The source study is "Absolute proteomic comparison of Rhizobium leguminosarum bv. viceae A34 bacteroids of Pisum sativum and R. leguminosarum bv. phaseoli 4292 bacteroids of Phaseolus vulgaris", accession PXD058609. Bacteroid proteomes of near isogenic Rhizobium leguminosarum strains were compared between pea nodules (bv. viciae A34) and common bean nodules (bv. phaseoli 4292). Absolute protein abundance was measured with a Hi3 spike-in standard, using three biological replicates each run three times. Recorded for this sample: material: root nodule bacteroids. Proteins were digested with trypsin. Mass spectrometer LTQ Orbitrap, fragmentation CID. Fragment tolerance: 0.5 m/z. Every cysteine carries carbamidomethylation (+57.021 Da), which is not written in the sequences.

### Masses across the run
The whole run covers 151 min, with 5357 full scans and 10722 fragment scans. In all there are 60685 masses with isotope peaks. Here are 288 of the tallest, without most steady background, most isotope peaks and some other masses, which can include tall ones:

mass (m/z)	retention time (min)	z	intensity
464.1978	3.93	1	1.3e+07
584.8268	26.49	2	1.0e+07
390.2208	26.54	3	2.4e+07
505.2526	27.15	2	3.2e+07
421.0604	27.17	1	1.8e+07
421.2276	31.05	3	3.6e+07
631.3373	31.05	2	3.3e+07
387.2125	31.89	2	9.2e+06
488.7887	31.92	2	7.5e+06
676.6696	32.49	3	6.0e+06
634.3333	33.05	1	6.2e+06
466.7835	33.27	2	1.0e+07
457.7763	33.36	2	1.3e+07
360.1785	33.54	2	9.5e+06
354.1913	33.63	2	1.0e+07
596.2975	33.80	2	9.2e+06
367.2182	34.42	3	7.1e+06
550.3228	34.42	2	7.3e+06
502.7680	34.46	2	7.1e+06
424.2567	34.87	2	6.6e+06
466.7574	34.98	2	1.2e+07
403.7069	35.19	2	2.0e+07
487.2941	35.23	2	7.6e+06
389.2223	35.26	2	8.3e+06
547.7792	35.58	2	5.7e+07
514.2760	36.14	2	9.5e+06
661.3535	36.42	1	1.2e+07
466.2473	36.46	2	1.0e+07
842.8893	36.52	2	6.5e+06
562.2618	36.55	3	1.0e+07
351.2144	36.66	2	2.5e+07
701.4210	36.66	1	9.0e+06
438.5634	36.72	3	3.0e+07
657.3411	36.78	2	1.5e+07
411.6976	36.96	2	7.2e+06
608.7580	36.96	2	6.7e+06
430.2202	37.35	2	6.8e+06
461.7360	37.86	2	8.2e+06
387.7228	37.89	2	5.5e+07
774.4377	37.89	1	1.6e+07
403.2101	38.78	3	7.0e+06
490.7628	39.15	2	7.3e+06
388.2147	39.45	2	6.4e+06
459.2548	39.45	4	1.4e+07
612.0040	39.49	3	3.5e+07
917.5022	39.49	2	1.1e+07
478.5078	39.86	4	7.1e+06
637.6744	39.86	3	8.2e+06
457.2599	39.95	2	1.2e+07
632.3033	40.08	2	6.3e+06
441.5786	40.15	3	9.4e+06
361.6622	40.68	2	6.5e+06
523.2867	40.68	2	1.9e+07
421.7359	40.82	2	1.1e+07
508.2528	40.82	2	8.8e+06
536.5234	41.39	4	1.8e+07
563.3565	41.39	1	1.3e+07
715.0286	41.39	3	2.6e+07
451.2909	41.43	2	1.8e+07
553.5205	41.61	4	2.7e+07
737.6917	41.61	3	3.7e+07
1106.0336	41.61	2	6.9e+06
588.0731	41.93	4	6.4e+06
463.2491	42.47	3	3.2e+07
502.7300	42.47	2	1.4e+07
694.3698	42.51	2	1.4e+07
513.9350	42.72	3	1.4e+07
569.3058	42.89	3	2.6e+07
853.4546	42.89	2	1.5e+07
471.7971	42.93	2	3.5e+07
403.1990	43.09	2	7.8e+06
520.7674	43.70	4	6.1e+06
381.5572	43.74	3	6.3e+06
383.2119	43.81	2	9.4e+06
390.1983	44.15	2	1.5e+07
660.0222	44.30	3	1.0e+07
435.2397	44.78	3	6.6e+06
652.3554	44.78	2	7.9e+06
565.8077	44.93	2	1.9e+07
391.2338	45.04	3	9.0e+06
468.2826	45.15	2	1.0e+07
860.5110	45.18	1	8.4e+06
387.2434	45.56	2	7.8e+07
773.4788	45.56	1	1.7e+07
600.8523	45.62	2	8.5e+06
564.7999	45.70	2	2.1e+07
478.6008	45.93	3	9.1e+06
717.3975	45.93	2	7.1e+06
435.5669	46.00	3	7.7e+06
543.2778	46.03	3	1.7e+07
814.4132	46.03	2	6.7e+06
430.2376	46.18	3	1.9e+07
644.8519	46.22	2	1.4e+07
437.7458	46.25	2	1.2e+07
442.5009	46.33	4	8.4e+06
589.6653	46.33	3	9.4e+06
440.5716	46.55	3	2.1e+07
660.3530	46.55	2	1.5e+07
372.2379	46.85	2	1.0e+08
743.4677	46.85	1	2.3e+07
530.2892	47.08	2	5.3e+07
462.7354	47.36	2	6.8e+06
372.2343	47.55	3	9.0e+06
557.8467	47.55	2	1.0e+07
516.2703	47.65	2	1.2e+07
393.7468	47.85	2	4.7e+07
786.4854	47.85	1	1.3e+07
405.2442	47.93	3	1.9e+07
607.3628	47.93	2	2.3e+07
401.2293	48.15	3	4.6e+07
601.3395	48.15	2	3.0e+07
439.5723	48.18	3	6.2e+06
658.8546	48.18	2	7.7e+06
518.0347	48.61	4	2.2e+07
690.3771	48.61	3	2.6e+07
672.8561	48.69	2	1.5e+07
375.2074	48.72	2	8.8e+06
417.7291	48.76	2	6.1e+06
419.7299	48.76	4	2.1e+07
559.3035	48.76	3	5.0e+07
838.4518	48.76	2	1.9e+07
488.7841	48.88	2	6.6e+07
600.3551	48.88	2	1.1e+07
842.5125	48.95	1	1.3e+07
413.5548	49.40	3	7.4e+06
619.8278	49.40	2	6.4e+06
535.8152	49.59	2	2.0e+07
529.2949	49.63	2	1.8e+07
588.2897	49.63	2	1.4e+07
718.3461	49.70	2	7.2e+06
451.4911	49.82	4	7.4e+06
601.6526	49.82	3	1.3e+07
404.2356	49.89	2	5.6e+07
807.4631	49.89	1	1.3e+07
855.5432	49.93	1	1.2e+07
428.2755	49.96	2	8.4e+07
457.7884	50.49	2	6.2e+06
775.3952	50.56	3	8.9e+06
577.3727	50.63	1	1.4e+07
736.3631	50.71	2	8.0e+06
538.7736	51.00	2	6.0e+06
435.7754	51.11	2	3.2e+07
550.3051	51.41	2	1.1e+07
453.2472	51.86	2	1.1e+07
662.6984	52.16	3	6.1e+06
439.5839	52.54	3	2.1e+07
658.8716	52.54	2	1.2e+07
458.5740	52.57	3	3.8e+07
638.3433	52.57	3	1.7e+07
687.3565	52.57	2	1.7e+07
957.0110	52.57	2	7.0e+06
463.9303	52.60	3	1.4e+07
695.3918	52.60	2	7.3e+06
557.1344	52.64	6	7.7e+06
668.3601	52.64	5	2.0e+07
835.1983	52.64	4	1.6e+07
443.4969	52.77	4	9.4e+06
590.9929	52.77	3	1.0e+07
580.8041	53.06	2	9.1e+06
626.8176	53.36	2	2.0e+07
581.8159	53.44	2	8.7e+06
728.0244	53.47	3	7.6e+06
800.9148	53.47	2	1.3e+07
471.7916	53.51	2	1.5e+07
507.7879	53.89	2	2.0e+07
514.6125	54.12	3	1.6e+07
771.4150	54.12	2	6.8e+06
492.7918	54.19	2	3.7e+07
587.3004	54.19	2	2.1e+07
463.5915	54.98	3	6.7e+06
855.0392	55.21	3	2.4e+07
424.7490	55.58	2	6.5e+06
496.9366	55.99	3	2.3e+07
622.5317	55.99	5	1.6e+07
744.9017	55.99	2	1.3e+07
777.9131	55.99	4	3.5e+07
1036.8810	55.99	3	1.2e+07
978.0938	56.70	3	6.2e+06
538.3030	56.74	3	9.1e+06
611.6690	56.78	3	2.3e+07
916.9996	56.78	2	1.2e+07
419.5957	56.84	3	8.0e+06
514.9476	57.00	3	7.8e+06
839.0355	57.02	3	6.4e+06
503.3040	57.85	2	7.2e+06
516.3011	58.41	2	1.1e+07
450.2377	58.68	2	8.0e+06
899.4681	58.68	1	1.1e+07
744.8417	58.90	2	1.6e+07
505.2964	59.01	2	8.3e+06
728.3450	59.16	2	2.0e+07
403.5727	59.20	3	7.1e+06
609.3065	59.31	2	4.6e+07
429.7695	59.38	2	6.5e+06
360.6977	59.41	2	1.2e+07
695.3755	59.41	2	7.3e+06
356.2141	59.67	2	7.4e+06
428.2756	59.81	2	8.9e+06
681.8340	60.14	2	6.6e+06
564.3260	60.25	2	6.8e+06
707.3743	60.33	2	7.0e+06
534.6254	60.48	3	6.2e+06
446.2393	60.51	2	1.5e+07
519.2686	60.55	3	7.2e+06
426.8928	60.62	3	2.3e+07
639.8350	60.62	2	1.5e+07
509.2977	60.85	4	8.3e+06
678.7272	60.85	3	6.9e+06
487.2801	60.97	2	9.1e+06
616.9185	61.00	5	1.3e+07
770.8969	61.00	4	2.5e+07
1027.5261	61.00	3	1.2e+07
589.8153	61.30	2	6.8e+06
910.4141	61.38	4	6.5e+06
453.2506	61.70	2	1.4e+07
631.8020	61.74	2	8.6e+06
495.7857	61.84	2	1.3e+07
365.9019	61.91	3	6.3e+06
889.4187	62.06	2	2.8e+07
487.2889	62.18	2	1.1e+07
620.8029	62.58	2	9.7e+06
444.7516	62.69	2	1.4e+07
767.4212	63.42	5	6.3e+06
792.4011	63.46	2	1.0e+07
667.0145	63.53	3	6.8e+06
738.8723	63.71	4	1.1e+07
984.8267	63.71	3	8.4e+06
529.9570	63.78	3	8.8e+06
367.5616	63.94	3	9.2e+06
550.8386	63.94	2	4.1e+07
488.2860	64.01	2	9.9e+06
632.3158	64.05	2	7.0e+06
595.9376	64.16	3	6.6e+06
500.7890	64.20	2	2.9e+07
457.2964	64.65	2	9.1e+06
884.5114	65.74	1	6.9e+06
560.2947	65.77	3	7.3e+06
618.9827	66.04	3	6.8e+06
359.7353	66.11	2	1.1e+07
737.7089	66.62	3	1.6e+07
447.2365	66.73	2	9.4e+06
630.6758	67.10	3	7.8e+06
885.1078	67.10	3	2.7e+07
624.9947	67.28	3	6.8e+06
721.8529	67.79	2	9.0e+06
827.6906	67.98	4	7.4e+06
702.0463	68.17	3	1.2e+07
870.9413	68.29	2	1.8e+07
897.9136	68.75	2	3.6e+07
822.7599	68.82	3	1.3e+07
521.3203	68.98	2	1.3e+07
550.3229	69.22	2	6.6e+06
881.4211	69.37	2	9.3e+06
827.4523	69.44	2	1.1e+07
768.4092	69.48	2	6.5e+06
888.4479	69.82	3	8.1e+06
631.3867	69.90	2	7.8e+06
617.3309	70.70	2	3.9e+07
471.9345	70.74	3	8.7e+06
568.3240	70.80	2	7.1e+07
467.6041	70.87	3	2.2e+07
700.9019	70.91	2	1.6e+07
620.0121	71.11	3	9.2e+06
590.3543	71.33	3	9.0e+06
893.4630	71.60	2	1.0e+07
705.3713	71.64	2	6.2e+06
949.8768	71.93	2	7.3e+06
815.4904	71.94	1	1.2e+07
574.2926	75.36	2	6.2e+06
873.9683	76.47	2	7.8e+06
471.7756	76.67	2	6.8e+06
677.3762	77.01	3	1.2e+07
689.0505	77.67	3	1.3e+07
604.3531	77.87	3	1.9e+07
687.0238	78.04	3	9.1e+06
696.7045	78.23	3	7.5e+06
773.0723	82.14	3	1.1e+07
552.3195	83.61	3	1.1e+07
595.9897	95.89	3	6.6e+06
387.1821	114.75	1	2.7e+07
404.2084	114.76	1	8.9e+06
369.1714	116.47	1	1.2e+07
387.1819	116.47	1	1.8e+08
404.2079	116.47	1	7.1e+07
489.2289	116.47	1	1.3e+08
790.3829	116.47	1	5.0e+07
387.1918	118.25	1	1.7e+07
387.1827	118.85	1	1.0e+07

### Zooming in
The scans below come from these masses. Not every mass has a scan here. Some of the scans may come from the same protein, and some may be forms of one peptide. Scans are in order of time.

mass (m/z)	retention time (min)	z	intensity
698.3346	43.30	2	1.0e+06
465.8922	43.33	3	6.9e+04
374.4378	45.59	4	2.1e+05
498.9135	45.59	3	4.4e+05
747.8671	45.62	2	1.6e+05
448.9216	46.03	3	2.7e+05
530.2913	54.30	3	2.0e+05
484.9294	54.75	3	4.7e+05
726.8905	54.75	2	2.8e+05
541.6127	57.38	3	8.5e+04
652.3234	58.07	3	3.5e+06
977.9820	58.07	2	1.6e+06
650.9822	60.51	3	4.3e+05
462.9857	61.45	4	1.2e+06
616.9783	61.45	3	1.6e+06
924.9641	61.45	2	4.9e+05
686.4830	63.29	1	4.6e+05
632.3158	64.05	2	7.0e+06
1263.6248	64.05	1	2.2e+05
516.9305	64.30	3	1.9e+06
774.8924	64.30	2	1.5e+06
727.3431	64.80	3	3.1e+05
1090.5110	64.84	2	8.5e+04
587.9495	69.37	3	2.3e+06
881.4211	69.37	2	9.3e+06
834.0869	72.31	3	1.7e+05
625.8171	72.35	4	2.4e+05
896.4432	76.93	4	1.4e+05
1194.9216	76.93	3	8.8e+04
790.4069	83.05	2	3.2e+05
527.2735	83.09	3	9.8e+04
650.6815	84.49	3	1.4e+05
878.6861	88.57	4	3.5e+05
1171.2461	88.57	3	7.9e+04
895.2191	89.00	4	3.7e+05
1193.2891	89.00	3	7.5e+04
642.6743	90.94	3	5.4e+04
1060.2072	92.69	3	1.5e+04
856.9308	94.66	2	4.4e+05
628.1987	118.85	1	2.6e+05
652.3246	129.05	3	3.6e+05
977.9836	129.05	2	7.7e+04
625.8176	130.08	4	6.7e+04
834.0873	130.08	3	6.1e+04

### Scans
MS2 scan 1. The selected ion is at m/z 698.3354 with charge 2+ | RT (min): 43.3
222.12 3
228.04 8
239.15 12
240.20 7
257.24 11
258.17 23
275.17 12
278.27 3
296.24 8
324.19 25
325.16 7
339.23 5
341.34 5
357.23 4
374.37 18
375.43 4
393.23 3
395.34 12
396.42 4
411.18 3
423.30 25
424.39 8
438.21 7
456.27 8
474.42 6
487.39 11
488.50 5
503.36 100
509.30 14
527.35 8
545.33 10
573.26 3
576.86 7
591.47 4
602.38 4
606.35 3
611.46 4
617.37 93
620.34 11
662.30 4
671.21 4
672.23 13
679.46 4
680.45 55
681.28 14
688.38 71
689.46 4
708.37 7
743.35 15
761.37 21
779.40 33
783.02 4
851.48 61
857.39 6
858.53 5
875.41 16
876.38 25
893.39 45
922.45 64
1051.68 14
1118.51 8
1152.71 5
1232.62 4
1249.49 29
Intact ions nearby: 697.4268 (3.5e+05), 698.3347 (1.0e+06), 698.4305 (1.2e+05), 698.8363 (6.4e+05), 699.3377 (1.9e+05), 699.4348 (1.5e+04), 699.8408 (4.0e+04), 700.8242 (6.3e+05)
Candidate: GVSTEAYANPQMK, near certain
From: Alpha-glucosides-binding periplasmic protein AglE (aglE, A0A2K9YXZ5)
Annotated peaks: y4 503.36, y5 617.37, y6 688.38, y8 922.45, y7 851.48, b9 893.39, b8 779.40, b12 1249.49, b9-NH3 876.38, b8-H2O 761.37, b9-H2O 875.41, y9 1051.68, y11++ 620.34, b6 545.33, b11 1118.51, b5-H2O 456.27, b6-H2O 527.35, b7 708.37, y10++ 576.86, y10 1152.71, b12-NH3 1232.62, y2 278.27

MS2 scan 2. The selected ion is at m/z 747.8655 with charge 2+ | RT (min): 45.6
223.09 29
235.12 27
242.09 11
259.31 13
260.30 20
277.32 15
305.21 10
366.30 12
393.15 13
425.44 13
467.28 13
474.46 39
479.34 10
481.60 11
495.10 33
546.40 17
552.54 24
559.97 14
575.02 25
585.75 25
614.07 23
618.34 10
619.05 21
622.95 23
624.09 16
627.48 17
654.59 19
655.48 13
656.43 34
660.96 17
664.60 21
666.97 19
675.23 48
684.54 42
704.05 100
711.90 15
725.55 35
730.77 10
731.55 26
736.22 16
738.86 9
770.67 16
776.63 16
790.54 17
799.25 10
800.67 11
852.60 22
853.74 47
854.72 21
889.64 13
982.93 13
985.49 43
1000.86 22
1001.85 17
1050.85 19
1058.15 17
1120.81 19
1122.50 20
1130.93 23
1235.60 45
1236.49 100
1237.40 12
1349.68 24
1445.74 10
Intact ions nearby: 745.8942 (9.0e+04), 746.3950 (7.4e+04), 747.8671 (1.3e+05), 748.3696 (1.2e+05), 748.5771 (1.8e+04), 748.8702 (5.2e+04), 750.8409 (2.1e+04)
Candidate: SYDEFKAAHADLK, near certain
From: Alpha-glucosides-binding periplasmic protein AglE (aglE, A0A2K9YXZ5)
Annotated peaks: b12++ 675.23, y8 853.74, b11 1235.60, y7 725.55, b4 495.10, a2 223.09, y11++ 622.95, y9 1000.86, y8 M+1 854.72, y2 260.30, y6 654.59, b10 1120.81, y9 M+1 1001.85, a4 467.28, b3 366.30, parent-H2O++ 738.86

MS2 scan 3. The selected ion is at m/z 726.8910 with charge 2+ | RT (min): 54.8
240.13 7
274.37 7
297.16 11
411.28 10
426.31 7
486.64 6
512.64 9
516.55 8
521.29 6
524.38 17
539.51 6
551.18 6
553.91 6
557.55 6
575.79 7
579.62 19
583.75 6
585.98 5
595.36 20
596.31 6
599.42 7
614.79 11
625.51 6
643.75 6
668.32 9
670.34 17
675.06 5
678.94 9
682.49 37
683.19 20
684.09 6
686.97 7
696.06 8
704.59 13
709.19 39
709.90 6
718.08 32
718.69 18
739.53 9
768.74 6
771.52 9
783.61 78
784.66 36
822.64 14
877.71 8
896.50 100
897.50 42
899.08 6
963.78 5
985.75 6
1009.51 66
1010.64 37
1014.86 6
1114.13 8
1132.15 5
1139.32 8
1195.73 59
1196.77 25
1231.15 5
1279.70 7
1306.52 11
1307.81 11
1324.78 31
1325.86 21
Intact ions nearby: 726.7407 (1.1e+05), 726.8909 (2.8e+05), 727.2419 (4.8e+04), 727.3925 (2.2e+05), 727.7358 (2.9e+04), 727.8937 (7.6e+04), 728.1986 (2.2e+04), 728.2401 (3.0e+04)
Candidate: KEGEILTSATTFR, near certain
From: Alpha-glucosides-binding periplasmic protein AglE (aglE, A0A2K9YXZ5)
Annotated peaks: y8 896.50, y7 783.61, y9 1009.51, y11 1195.73, y8 M+1 897.50, y6 682.49, y9 M+1 1010.64, y7 M+1 784.66, parent-H2O++ 718.08, y12 1324.78, y11 M+1 1196.77, y12 M+1 1325.86, y5 595.36, b6 670.34, y4 524.38, b3-H2O 297.16, y12-NH3 1307.81, b7 771.52, b2-H2O 240.13, b4-H2O 426.31, y5 M+1 596.31, b5-H2O 539.51

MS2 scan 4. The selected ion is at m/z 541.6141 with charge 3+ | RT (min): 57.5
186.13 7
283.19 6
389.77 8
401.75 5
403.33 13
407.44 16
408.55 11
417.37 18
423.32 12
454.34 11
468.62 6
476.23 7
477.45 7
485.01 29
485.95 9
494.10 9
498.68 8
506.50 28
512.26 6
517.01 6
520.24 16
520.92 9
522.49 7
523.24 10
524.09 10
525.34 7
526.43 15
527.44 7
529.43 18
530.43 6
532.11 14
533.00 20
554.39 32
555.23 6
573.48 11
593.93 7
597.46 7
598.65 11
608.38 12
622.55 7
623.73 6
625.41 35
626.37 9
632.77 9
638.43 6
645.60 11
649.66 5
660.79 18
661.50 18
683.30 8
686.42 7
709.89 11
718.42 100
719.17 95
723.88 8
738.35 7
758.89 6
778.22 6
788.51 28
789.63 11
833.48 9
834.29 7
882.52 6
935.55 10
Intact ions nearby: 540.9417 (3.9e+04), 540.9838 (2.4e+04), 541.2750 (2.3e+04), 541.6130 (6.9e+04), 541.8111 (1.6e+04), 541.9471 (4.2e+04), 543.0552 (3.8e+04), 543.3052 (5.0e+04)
Candidate: GKDGKEAFYAFPYK as its M+2 isotope, near certain
From: Alpha-glucosides-binding periplasmic protein AglE (aglE, A0A2K9YXZ5)
Annotated peaks: y12++ 718.42, y5 625.41, y4 554.39, y6 788.51, y11++ 660.79, b8++ 417.37, y3 407.44, y6 M+1 789.63, y7 935.55, y10++ 632.77, y5 M+1 626.37, b8 833.48, b2 186.13, b7 686.42, b6-H2O 597.46, b3-H2O 283.19, y4 M+1 555.23

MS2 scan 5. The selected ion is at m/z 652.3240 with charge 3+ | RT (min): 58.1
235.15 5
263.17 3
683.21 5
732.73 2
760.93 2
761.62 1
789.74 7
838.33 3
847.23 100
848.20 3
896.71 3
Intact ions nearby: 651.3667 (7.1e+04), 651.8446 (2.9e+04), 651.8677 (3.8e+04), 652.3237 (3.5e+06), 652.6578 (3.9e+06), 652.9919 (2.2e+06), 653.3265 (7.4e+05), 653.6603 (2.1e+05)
Candidate: YVDGGVAAVASTDFRDSPK, very likely
From: Alpha-glucosides-binding periplasmic protein AglE (aglE, A0A2K9YXZ5)
Annotated peaks: y17++ 847.23, y16++ 789.74, a2 235.15, y13++ 683.21, b2 263.17

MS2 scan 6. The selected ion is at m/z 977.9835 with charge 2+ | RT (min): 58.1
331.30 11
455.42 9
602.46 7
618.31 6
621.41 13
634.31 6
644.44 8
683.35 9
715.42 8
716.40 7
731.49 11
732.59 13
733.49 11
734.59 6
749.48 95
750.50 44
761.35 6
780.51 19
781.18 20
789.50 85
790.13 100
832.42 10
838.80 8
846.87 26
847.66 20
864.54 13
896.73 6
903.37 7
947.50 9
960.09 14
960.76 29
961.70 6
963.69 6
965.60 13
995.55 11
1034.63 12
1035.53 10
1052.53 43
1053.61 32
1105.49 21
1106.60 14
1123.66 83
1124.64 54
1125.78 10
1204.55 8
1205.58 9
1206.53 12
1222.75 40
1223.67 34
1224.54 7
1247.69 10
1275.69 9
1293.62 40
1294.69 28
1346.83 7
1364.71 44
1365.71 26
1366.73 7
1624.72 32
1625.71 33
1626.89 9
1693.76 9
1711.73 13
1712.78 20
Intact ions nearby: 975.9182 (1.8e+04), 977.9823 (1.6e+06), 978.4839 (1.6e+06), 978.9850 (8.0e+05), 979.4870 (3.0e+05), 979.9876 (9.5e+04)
Candidate: YVDGGVAAVASTDFRDSPK, near certain
From: Alpha-glucosides-binding periplasmic protein AglE (aglE, A0A2K9YXZ5)
Annotated peaks: y6 749.48, y16++ 789.50, y10 1123.66, y10 M+1 1124.64, y13 1364.71, y6 M+1 750.50, y9 1052.53, y11 1222.75, y12 1293.62, y11 M+1 1223.67, b16 M+1 1625.71, b16 1624.72, y9 M+1 1053.61, y12 M+1 1294.69, y13 M+1 1365.71, y17++ 846.87, y10-H2O 1105.49, y16-H2O++ 780.51, y10-H2O M+1 1106.60, y14++ 732.59, b17 1711.73, y8 965.60, y7 864.54, y9-H2O 1034.63, b13 1206.53, y6-H2O 731.49, y3 331.30, b9 832.42, y9-H2O M+1 1035.53, y8-H2O 947.50, y11-NH3 1205.58, b17-H2O 1693.76, y12-H2O 1275.69, y11-H2O 1204.55, b8-H2O 715.42, b7-H2O 644.44, b10 903.37, y13-H2O 1346.83, y5 602.46, a7 634.31, y18++ 896.73, y15++ 761.35

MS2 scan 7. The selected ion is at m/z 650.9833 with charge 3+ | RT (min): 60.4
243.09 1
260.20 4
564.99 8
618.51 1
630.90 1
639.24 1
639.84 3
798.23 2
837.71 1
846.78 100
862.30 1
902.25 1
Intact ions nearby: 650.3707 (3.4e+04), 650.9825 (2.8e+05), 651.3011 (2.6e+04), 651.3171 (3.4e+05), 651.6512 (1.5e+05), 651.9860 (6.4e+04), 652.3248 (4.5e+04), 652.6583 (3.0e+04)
Candidate: MQPPEAYDKWTTNELK, toss-up
From: Alpha-glucosides-binding periplasmic protein AglE (aglE, A0A2K9YXZ5), if the peptide is right
Annotated peaks: y14++ or b14++ 846.78, y14+++ 564.99

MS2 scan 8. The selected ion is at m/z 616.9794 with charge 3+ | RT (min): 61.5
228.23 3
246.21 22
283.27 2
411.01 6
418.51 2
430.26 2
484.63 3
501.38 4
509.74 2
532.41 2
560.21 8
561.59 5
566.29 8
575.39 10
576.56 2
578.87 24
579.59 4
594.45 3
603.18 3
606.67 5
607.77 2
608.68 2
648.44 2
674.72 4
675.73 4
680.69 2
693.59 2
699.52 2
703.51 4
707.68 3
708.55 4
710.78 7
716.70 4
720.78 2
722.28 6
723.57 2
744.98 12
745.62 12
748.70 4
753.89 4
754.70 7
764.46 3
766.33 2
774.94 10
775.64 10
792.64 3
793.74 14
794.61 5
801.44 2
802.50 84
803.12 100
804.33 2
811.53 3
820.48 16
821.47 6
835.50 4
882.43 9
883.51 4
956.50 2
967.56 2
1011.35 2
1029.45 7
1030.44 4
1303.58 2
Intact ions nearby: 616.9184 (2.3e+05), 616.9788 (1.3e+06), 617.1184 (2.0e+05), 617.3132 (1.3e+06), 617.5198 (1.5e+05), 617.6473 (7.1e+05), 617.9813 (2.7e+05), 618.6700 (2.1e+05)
Candidate: DGKEAFYAFPYKADVK, near certain
From: Alpha-glucosides-binding periplasmic protein AglE (aglE, A0A2K9YXZ5)
Annotated peaks: b14++ 802.50, y15+++ 578.87, y2 246.21, y7 820.48, b14-H2O++ or b14-NH3++ 793.74, b13++ 744.98, y13++ 774.94, b8 882.43, b9 1029.45, y7 M+1 821.47, b8 M+1 883.51, b9 M+1 1030.44, b5 501.38, b7 811.53, y2-H2O 228.23, b6 648.44, y6 723.57, y8 967.56, b4 430.26

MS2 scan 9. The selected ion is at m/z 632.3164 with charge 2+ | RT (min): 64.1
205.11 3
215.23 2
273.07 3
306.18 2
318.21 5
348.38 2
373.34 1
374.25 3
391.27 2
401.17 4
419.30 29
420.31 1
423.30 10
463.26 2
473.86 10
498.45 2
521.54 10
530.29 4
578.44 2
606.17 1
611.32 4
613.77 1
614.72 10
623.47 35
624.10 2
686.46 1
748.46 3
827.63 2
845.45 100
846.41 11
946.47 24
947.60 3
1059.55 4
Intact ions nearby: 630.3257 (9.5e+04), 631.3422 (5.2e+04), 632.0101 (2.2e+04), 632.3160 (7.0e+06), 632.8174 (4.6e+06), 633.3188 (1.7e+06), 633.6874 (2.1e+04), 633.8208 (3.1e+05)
Candidate: GFLTPLGDDNSK, near certain
From: Alpha-glucosides-binding periplasmic protein AglE (aglE, A0A2K9YXZ5)
Annotated peaks: y8 845.45, parent-H2O++ 623.47, b4 419.30, y9 946.47, y8 M+1 846.41, y8++ 423.30, y9++ 473.86, y10-H2O++ 521.54, b3 318.21, y10++ 530.29, b6-H2O 611.32, b4-H2O 401.17, y10 1059.55, b2 205.11, y7 748.46, y9 M+1 947.60, y4 463.26, a4 391.27, y5 578.44, b4 M+1 420.31, b7 686.46

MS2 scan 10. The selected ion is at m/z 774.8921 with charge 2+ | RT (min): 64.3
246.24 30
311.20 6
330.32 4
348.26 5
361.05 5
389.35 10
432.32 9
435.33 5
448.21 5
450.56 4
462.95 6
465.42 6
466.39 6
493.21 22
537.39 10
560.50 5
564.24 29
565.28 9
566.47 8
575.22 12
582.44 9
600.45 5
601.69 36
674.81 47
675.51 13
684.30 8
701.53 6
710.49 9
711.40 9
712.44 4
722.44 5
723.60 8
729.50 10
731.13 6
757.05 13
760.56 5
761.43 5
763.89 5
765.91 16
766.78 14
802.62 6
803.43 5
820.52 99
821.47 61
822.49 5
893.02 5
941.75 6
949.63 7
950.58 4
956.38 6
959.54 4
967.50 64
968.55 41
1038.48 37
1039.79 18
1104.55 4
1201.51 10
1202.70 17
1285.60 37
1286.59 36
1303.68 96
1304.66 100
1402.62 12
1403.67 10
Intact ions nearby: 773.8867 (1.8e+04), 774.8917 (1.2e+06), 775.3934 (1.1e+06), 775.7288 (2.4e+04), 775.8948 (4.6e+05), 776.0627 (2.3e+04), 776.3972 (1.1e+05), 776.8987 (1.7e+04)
Against scan 8, this peptide measures about 300.15 Da lighter. Recurring here: scan 8's y2, y6, y7 and y8. Shifted by that mass: that scan's b6 to 348.26 (b3 here), b8 to 582.44 (b5 here), b9 to 729.50 (b6 here).
Candidate: EAFYAFPYKADVK, near certain
From: Alpha-glucosides-binding periplasmic protein AglE (aglE, A0A2K9YXZ5)
Annotated peaks: y7 820.52, b11 1303.68, y8 967.50, y7 M+1 821.47, y11++ 674.81, y8 M+1 968.55, y9 1038.48, b11-H2O 1285.60, y10++ 601.69, b11-H2O M+1 1286.59, y2 246.24, b5-H2O 564.24, b4-H2O 493.21, parent-H2O++ 765.91, b12 1402.62, y10 1201.51, b6 729.50, b12 M+1 1403.67, b5 582.44, b5-H2O M+1 565.28, y12++ 710.49, y4 432.32, y6 723.60, y8-H2O 949.63, y7-H2O 802.62, y3 361.05, b3 348.26, y5 560.50, b3-H2O 330.32

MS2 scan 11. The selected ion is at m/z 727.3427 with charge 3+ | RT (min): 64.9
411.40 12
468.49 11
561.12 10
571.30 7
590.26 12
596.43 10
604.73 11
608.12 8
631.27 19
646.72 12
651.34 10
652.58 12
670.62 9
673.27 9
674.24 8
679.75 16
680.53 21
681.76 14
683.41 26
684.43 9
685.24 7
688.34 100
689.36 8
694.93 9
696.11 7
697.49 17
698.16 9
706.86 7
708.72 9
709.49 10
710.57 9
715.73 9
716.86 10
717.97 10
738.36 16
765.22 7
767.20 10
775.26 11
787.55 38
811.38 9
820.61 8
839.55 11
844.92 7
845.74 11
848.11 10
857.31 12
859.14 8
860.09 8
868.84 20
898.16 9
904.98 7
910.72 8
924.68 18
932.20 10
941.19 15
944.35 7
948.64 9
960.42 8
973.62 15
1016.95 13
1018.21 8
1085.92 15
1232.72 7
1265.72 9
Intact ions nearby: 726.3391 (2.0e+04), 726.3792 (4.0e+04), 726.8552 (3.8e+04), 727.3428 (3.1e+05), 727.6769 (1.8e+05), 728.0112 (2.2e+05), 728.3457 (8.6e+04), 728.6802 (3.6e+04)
Candidate: WIKDNYGAGDSWVGYGTYK, near certain
From: Alpha-glucosides-binding periplasmic protein AglE (aglE, A0A2K9YXZ5)
Annotated peaks: y6 688.34, y7 787.55, y5 631.27, b12++ 697.49, y8 973.62, y17++ 941.19, b15++ 857.31, y12++ 652.58, y4 468.49, b11++ 604.73, b10++ 561.12, b8 948.64, y6 M+1 689.36, b6 820.61, y11-H2O++ 608.12, y11 1232.72

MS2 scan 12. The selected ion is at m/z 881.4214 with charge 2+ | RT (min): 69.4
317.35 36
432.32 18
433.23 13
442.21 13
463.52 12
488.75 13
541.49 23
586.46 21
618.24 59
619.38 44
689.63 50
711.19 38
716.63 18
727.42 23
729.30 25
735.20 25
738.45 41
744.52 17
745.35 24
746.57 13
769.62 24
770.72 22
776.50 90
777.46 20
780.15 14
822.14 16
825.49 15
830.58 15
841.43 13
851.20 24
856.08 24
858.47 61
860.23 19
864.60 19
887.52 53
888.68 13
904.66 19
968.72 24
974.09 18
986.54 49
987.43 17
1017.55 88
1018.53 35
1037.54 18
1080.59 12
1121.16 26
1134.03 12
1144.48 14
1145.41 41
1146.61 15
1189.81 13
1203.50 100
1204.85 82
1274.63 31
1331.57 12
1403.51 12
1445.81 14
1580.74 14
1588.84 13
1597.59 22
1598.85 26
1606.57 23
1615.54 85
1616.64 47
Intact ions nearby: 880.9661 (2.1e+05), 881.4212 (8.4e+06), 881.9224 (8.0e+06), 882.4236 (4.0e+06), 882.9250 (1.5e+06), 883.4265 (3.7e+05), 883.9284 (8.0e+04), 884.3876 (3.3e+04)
Candidate: SAEEAAGEIQSAWDGIK, near certain
From: Alpha-glucosides-binding periplasmic protein AglE (aglE, A0A2K9YXZ5)
Annotated peaks: y11 1203.50, y7 776.50, y9 1017.55, b16 1615.54, b9 858.47, y5 618.24, y6 689.63, b10 986.54, b16 M+1 1616.64, y3 317.35, y9 M+1 1018.53, y12 1274.63, b16-NH3 1598.85, b8 745.35, b8-H2O 727.42, y7 M+1 777.46, y8 904.66, y4 432.32, b10 M+1 987.43, b12 1144.48, b14 1445.81

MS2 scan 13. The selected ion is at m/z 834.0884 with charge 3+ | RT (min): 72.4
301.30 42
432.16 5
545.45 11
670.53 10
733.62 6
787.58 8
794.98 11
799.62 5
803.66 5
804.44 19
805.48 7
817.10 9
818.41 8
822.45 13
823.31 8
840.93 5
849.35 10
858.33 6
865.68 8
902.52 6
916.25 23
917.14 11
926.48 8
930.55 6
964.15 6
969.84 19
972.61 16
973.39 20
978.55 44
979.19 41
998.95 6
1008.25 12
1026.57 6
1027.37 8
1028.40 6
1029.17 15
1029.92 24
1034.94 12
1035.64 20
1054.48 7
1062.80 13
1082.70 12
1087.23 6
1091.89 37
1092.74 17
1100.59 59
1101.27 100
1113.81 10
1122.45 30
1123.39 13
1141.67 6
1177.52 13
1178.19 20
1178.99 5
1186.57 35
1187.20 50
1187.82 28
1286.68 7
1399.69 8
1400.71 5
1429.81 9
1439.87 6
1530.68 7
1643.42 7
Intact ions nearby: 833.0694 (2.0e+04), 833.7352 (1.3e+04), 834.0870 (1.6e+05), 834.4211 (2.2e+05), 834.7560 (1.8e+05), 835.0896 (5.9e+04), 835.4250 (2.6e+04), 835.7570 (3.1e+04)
Candidate: KEGEILTSATTFRFDGSDLMPGK, near certain
From: Alpha-glucosides-binding periplasmic protein AglE (aglE, A0A2K9YXZ5)
Annotated peaks: b20++ 1100.59, b18++ 978.55, y3 301.30, b20-H2O++ or b20-NH3++ 1091.89, y22++ 1186.57, y21++ 1122.45, y17++ 916.25, b18-H2O++ or b18-NH3++ 969.84, y8 804.44, y18++ 972.61, y19++ 1029.17, b22++ or y22-H2O++ 1177.52, b19++ 1034.94, y5 545.45, b6 670.53, b15++ 849.35, y16++ 865.68, y8 M+1 805.48, y9-NH3 902.52, b8 858.33, y4 432.16

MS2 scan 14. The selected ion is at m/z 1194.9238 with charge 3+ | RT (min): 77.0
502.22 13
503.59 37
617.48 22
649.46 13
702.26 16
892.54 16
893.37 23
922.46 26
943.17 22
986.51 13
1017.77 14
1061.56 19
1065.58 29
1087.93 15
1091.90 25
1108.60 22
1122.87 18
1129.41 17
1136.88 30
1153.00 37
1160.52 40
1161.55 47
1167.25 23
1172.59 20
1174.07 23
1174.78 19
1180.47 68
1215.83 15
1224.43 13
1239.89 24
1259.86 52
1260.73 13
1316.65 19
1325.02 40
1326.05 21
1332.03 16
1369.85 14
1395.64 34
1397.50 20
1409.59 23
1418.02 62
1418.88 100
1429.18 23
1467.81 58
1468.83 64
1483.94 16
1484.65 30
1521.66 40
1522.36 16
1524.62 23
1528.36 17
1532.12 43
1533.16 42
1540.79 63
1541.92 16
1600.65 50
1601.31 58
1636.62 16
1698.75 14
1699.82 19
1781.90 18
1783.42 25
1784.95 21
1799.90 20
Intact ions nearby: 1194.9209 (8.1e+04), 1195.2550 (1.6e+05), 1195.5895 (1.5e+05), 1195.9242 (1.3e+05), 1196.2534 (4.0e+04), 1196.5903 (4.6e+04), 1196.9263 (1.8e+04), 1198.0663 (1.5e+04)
Against scan 1, this peptide measures about 2187.09 Da heavier. Shared peaks include that scan's y4, y5, y8 and y10.
Candidate: TPIAHEVWMAQSSFLTPYKGVSTEAYANPQMK, near certain
From: Alpha-glucosides-binding periplasmic protein AglE (aglE, A0A2K9YXZ5)
Annotated peaks: b28++ 1540.79, y26++ 1467.81, y23++ 1259.86, y28++ 1600.65, y31+++ 1161.55, b28-H2O++ or y27++ 1532.12, y24++ 1325.02, y21++ 1160.52, y4 503.59, y10 1153.00, y13 1395.64, b10 1136.88, b9 1065.58, y8 922.46, y11 1239.89, y17++ 943.17, y5 617.48, b16 1799.90, b21++ 1172.59, b27++ 1483.94, y16++ 892.54, y29++ 1636.62, b6 649.46, y22++ 1224.43

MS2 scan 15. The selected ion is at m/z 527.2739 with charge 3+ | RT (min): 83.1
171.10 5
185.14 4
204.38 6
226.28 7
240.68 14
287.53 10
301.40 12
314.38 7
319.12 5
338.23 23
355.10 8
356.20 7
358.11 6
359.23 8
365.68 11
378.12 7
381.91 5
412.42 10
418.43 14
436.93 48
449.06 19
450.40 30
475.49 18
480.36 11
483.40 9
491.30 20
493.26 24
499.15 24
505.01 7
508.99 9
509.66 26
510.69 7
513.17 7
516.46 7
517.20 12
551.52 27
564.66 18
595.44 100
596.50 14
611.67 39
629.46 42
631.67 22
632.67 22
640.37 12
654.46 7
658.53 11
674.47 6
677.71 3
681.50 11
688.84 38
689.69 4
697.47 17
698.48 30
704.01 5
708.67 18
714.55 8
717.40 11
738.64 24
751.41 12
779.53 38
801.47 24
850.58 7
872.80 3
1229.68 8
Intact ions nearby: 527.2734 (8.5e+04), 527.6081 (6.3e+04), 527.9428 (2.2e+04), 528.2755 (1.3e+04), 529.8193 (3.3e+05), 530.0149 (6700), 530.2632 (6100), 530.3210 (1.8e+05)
Candidate: FTDPAVVAAIDEFGK, near certain
From: Alpha-glucosides-binding periplasmic protein AglE (aglE, A0A2K9YXZ5)
Annotated peaks: y5 595.44, b9++ 436.93, y7 779.53, b13++ 688.84, b8 801.47, b10++ 493.26, y9++ 475.49, y5 M+1 596.50, y4++ 240.68, y4 480.36, b7++ 365.68, b12 1229.68, y6++ 355.10, y8 850.58, y2 204.38, b9 872.80

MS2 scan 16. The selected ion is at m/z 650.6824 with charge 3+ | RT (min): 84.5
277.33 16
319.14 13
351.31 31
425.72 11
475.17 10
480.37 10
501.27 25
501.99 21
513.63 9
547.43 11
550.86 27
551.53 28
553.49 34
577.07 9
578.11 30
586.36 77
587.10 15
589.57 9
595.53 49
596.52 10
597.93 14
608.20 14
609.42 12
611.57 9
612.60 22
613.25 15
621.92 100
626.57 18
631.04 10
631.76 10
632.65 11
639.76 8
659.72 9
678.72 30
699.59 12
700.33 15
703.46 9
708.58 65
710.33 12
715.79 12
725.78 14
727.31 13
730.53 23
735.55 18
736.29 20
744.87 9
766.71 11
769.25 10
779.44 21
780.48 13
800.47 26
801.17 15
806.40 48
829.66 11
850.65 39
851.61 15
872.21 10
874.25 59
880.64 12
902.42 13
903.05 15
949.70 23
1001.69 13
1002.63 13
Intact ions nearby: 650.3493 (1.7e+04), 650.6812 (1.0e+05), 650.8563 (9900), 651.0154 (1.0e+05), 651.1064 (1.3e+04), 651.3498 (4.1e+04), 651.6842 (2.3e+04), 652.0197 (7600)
Relative to scan 15, this peptide measures about 370.23 Da heavier. The peaks in common include scan 15's y4, y5, y7 and y8. Shifted by that mass, divided by the ion's charge: scan 15's b9++ to 621.92 (b12++ here), b10++ to 678.72 (b13++ here), b13++ to 874.25 (b16++ here).
Candidate: ELKFTDPAVVAAIDEFGK, near certain
From: Alpha-glucosides-binding periplasmic protein AglE (aglE, A0A2K9YXZ5)
Annotated peaks: b12++ 621.92, b11++ 586.36, y6 708.58, b16++ 874.25, y5 595.53, y8 850.65, y3 351.31, b13++ 678.72, y9 949.70, y7 779.44, b14++ 736.29, y8 M+1 851.61, b9 1001.69, y7 M+1 780.48, y4 480.37, y5 M+1 596.52

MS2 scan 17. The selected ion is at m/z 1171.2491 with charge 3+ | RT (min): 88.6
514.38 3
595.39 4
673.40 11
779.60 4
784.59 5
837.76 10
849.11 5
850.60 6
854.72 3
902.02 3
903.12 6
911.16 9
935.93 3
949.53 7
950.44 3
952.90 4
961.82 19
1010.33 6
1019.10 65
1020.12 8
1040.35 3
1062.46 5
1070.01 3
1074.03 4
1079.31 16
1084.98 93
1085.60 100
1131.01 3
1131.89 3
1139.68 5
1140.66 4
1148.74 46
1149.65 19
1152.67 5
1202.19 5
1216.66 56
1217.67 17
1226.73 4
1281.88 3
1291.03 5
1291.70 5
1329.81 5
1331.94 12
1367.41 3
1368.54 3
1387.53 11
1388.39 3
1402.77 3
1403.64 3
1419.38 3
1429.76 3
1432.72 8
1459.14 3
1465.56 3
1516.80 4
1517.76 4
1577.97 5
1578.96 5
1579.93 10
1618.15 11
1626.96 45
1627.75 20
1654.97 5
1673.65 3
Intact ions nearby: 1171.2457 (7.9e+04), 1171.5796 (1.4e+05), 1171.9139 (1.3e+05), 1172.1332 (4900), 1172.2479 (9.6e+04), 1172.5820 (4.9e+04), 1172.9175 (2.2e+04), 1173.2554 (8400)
Relative to scan 16, the neutral mass is about 1561.70 Da heavier. Shared peaks include scan 16's y5, y7, y8 and y9. Shifted by that mass, divided by the ion's charge: scan 16's b11++ to 1367.41 (b24++ here), b12++ to 1402.77 (b25++ here), b14++ to 1516.80 (b27++ here), b16++ to 1654.97 (b29++ here).
Candidate: MQPPEAYDKWTTNELKFTDPAVVAAIDEFGK, near certain
From: Alpha-glucosides-binding periplasmic protein AglE (aglE, A0A2K9YXZ5)
Annotated peaks: y29+++ 1084.98, y12 1216.66, b19++ 1148.74, y29++ 1626.96, y12 M+1 1217.67, y29-H2O+++ or y29-NH3+++ 1079.31, b23++ or y13 1331.94, y29-H2O++ 1618.15, y15 1579.93, y17++ 911.16, y14 1432.72, y9 949.53, b15++ 903.12, y8 850.60, y23++ 1291.03, b29++ 1654.97, y5 595.39, b27++ 1516.80, y7 779.60, y22++ 1226.73, y16++ 854.72, y9 M+1 950.44, b24++ 1367.41, b25++ 1402.77, y25++ 1429.76, y26++ 1465.56

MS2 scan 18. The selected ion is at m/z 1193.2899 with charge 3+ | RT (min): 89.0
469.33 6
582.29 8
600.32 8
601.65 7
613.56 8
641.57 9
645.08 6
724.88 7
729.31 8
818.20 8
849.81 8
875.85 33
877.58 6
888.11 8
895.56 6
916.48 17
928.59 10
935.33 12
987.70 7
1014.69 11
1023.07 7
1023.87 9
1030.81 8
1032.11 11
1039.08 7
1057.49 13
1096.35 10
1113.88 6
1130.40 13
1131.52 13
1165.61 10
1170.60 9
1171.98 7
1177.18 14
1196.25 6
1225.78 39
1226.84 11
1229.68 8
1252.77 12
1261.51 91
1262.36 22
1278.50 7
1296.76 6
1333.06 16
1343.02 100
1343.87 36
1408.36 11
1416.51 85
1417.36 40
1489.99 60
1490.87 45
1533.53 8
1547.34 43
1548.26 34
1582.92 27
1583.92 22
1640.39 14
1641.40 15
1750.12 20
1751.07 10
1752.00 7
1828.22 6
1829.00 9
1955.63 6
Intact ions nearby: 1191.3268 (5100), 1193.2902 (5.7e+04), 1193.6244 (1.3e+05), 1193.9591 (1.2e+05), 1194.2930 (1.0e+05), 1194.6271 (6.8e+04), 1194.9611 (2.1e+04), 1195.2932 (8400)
Candidate: LGQDADFFYMPTFASHPELGKPVLGAGTLVSIAK, very likely
From: Alpha-glucosides-binding periplasmic protein AglE (aglE, A0A2K9YXZ5)
Annotated peaks: y26++ 1343.02, y25++ 1261.51, y27++ 1416.51, y28++ 1489.99, y29++ 1547.34, y13 1225.78, y18++ 875.85, y30++ 1582.92, y18 1750.12, y10 916.48, b21++ 1177.18, y31++ 1640.39, b9 1057.49, y19-H2O++ 935.33, y13 M+1 1226.84, y29+++ 1032.11, y18 M+1 1751.07, b10-H2O 1170.60, b16 1829.00, b6 600.32, b7-H2O 729.31, b13 1533.53, b6-H2O 582.29, y17-H2O++ 818.20, y20++ 987.70, y21++ 1023.07, y26+++ 895.56, b8-NH3 877.58

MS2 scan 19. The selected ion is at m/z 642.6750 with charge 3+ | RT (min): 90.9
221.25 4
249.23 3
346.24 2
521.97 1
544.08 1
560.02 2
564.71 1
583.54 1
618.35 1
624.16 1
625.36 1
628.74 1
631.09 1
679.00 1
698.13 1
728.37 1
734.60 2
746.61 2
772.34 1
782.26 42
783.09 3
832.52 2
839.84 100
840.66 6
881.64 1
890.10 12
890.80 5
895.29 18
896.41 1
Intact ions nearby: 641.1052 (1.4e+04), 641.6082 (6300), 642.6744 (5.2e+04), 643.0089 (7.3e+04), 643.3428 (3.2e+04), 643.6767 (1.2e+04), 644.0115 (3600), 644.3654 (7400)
Candidate: FTDPAVVAAIDEFGKFAK, very likely
From: Alpha-glucosides-binding periplasmic protein AglE (aglE, A0A2K9YXZ5)
Annotated peaks: y16++ 839.84, y15++ 782.26, y17++ 890.10, b17++ 890.80, a2 221.25, b2 249.23

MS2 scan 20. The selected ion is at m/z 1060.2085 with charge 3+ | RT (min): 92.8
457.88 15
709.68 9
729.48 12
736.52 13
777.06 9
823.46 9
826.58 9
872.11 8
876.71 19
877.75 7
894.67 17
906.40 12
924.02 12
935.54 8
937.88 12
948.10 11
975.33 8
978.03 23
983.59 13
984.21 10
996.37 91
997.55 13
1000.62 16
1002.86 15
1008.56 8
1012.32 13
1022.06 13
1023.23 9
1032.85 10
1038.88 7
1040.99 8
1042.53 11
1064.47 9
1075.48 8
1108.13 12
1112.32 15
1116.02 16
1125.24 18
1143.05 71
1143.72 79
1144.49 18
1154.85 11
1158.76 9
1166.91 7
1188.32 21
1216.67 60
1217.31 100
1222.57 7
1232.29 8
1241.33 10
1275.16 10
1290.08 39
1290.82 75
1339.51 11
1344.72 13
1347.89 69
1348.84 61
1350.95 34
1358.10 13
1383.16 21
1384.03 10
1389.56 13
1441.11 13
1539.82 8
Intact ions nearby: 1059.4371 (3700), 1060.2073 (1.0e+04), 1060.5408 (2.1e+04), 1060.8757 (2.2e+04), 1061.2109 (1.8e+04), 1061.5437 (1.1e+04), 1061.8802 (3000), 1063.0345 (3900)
Relative to scan 18, this peptide measures about 399.24 Da lighter. Moved by the same mass, divided by the ion's charge: that scan's y13 to 826.58 (y9 here), y18 to 1350.95 (y14 here), y21++ to 823.46 (y17++ here), y26++ to 1143.05 (y22++ here), y27++ to 1216.67 (y23++ here).
Candidate: LGQDADFFYMPTFASHPELGKPVLGAGTLV, very likely
From: Alpha-glucosides-binding periplasmic protein AglE (aglE, A0A2K9YXZ5)
Annotated peaks: y20++ 996.37, y22++ 1143.05, y25++ 1347.89, y23++ 1216.67, y24++ 1290.08, y14 1350.95, b8 894.67, y27++ 1441.11, y8 729.48, b23++ 1275.16, y9 826.58, y17++ 823.46, b19-H2O++ 1075.48

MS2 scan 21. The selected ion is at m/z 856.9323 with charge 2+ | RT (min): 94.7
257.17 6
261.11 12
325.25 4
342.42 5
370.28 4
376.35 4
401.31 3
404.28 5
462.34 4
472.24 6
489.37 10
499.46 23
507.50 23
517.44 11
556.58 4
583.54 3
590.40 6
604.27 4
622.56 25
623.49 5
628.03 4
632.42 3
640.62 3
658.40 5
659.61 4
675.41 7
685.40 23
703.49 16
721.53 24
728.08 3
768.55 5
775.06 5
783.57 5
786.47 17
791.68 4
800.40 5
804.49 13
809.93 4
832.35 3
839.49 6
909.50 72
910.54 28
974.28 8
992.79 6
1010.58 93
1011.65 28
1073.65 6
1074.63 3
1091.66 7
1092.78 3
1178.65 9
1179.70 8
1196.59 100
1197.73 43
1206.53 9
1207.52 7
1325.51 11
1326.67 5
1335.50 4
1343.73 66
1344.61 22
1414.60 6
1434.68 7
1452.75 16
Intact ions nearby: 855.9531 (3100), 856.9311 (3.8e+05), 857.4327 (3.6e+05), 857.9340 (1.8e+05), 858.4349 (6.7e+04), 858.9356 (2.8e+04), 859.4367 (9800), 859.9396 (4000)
Candidate: IGAGAFWTGMVDFVGGK, near certain
From: Alpha-glucosides-binding periplasmic protein AglE (aglE, A0A2K9YXZ5)
Annotated peaks: y11 1196.59, y10 1010.58, y9 909.50, y12 1343.73, y11 M+1 1197.73, y9 M+1 910.54, y10 M+1 1011.65, y6 622.56, y7 721.53, y5 507.50, b7-H2O 685.40, b6-H2O 499.46, y12 M+1 1344.61, b8-H2O 786.47, b7 703.49, b14 1452.75, b8 804.49, y3 261.11, b6 517.44, a6 or y5-H2O 489.37, b12 1206.53, y11-H2O or a12 1178.65, b14-H2O 1434.68, b12 M+1 1207.52, b11 1091.66, a7 675.41, b11-H2O 1073.65, y6 M+1 623.49, b5 370.28, b11-H2O M+1 1074.63, b11 M+1 1092.78

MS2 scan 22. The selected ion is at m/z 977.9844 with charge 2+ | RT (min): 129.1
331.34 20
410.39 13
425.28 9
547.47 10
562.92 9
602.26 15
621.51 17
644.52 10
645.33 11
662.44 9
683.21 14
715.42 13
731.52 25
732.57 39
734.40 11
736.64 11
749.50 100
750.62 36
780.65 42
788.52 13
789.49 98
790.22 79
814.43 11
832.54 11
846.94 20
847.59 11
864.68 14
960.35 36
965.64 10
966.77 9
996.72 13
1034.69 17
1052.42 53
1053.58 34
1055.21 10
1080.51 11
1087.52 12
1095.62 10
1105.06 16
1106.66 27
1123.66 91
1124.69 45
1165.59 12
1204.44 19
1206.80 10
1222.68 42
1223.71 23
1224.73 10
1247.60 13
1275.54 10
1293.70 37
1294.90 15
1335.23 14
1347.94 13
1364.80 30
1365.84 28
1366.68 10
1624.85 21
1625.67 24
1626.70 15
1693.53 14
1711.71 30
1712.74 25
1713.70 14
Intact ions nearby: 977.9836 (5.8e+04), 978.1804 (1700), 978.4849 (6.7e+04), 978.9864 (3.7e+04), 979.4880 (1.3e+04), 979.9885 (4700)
The same precursor as scan 6, but 71 min later. Recurring here: that scan's y9, y10, y11, y12, y13, y14++, y16++ and y17++.
Candidate: YVDGGVAAVASTDFRDSPK, near certain
From: Alpha-glucosides-binding periplasmic protein AglE (aglE, A0A2K9YXZ5)
Annotated peaks: y6 749.50, y16++ 789.49, y10 1123.66, y9 1052.42, y10 M+1 1124.69, y16-H2O++ 780.65, y11 1222.68, y14++ 732.57, y12 1293.70, y6 M+1 750.62, y9 M+1 1053.58, y13 1364.80, y13 M+1 1365.84, y6-H2O 731.52, b16 M+1 1625.67, y11 M+1 1223.71, b16 1624.85, y3 331.34, y17++ 846.94, y5 602.26, y12 M+1 1294.90, y13++ 683.21, b8-H2O 715.42, b9-H2O 814.43, b9 832.54, b7-H2O 644.52, y8 965.64, b7 662.44

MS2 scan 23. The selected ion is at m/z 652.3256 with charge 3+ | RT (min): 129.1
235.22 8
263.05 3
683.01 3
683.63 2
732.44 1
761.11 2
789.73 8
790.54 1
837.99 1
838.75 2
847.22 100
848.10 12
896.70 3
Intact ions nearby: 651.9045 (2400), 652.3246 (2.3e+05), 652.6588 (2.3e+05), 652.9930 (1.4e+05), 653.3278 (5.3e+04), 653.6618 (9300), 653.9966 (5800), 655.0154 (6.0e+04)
The same neutral mass as scan 22, at another charge and at about the same time. Recurring here: scan 22's y13++, y16++ and y17++.
Candidate: YVDGGVAAVASTDFRDSPK, very likely
From: Alpha-glucosides-binding periplasmic protein AglE (aglE, A0A2K9YXZ5)
Annotated peaks: y17++ 847.22, y16++ 789.73, a2 235.22, y13++ 683.01, b2 263.05

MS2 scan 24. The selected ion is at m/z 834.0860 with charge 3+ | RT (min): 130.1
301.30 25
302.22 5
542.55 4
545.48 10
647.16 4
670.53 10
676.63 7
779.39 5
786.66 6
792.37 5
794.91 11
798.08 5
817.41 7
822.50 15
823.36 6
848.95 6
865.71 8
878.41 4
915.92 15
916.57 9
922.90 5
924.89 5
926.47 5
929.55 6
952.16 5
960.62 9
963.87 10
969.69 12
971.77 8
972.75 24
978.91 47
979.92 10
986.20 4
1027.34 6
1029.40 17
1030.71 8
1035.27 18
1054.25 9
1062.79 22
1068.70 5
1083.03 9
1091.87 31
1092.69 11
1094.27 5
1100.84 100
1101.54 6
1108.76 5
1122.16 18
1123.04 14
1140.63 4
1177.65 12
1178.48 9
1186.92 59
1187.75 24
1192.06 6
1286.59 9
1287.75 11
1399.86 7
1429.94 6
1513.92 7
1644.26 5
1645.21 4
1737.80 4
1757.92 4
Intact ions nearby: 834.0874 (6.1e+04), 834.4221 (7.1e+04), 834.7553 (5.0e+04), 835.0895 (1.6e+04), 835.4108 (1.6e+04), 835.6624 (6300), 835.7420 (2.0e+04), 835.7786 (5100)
Same precursor as scan 13, but 58 min later. Shared peaks include scan 13's y3, y5, y16++, y17++, y18++, y19++, y21++ and y22++.
Candidate: KEGEILTSATTFRFDGSDLMPGK, near certain
From: Alpha-glucosides-binding periplasmic protein AglE (aglE, A0A2K9YXZ5)
Annotated peaks: b20++ 1100.84, y22++ 1186.92, b18++ 978.91, b20-H2O++ 1091.87, y3 301.30, y18++ 972.75, y21++ 1122.16, b19++ 1035.27, y19++ 1029.40, y17++ 915.92, b18-H2O++ 969.69, b22++ or y22-H2O++ 1177.65, y18-H2O++ 963.87, y5 545.48, b6 670.53, y16++ 865.71, b10 1030.71, y12-H2O++ 676.63, b15++ 848.95, b9 929.55

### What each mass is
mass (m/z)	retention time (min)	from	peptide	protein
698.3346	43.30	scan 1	GVSTEAYANPQMK	aglE
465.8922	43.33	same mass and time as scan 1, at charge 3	GVSTEAYANPQMK	aglE
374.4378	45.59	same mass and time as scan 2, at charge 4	SYDEFKAAHADLK	aglE
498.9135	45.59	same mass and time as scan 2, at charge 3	SYDEFKAAHADLK	aglE
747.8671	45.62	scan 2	SYDEFKAAHADLK	aglE
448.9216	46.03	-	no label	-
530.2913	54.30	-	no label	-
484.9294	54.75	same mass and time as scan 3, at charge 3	KEGEILTSATTFR	aglE
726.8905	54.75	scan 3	KEGEILTSATTFR	aglE
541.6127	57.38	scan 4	GKDGKEAFYAFPYK as its M+2 isotope	aglE
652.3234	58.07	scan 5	YVDGGVAAVASTDFRDSPK	aglE
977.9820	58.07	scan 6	YVDGGVAAVASTDFRDSPK	aglE
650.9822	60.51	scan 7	MQPPEAYDKWTTNELK (uncertain)	aglE, if the peptide is right
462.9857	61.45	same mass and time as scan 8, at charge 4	DGKEAFYAFPYKADVK	aglE
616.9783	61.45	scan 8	DGKEAFYAFPYKADVK	aglE
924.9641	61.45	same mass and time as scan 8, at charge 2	DGKEAFYAFPYKADVK	aglE
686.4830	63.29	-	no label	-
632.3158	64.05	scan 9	GFLTPLGDDNSK	aglE
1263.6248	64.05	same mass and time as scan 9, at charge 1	GFLTPLGDDNSK	aglE
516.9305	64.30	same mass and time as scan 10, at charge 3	EAFYAFPYKADVK	aglE
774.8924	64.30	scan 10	EAFYAFPYKADVK	aglE
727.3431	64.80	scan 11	WIKDNYGAGDSWVGYGTYK	aglE
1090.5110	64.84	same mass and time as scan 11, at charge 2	WIKDNYGAGDSWVGYGTYK	aglE
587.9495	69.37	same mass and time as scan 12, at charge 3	SAEEAAGEIQSAWDGIK	aglE
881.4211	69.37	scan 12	SAEEAAGEIQSAWDGIK	aglE
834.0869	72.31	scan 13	KEGEILTSATTFRFDGSDLMPGK	aglE
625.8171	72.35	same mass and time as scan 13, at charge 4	KEGEILTSATTFRFDGSDLMPGK	aglE
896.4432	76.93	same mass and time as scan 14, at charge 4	TPIAHEVWMAQSSFLTPYKGVSTEAYANPQMK	aglE
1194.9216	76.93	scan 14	TPIAHEVWMAQSSFLTPYKGVSTEAYANPQMK	aglE
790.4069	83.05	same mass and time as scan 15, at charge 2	FTDPAVVAAIDEFGK	aglE
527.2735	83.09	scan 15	FTDPAVVAAIDEFGK	aglE
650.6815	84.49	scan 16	ELKFTDPAVVAAIDEFGK	aglE
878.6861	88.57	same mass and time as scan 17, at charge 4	MQPPEAYDKWTTNELKFTDPAVVAAIDEFGK	aglE
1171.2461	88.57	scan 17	MQPPEAYDKWTTNELKFTDPAVVAAIDEFGK	aglE
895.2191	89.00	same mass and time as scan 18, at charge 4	LGQDADFFYMPTFASHPELGKPVLGAGTLVSIAK	aglE
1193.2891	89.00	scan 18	LGQDADFFYMPTFASHPELGKPVLGAGTLVSIAK	aglE
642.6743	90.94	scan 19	FTDPAVVAAIDEFGKFAK	aglE
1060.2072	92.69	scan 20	LGQDADFFYMPTFASHPELGKPVLGAGTLV	aglE
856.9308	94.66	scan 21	IGAGAFWTGMVDFVGGK	aglE
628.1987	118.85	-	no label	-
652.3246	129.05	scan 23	YVDGGVAAVASTDFRDSPK	aglE
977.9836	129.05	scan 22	YVDGGVAAVASTDFRDSPK	aglE
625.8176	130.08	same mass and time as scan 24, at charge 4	KEGEILTSATTFRFDGSDLMPGK	aglE
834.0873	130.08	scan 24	KEGEILTSATTFRFDGSDLMPGK	aglE

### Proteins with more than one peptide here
- Scans 1, 2, 3, 4, 5, 6, 8, 9, 10, 11, 12, 13, 14, 15, 16, 17, 18, 19, 20, 21, 22, 23 and 24: 19 peptides of Alpha-glucosides-binding periplasmic protein AglE (aglE, A0A2K9YXZ5). These scans cover residues 38-50, 123-171, 235-268, 272-290, 318-351 and 365-453 of its 453 residues. Scan 7 may belong here too.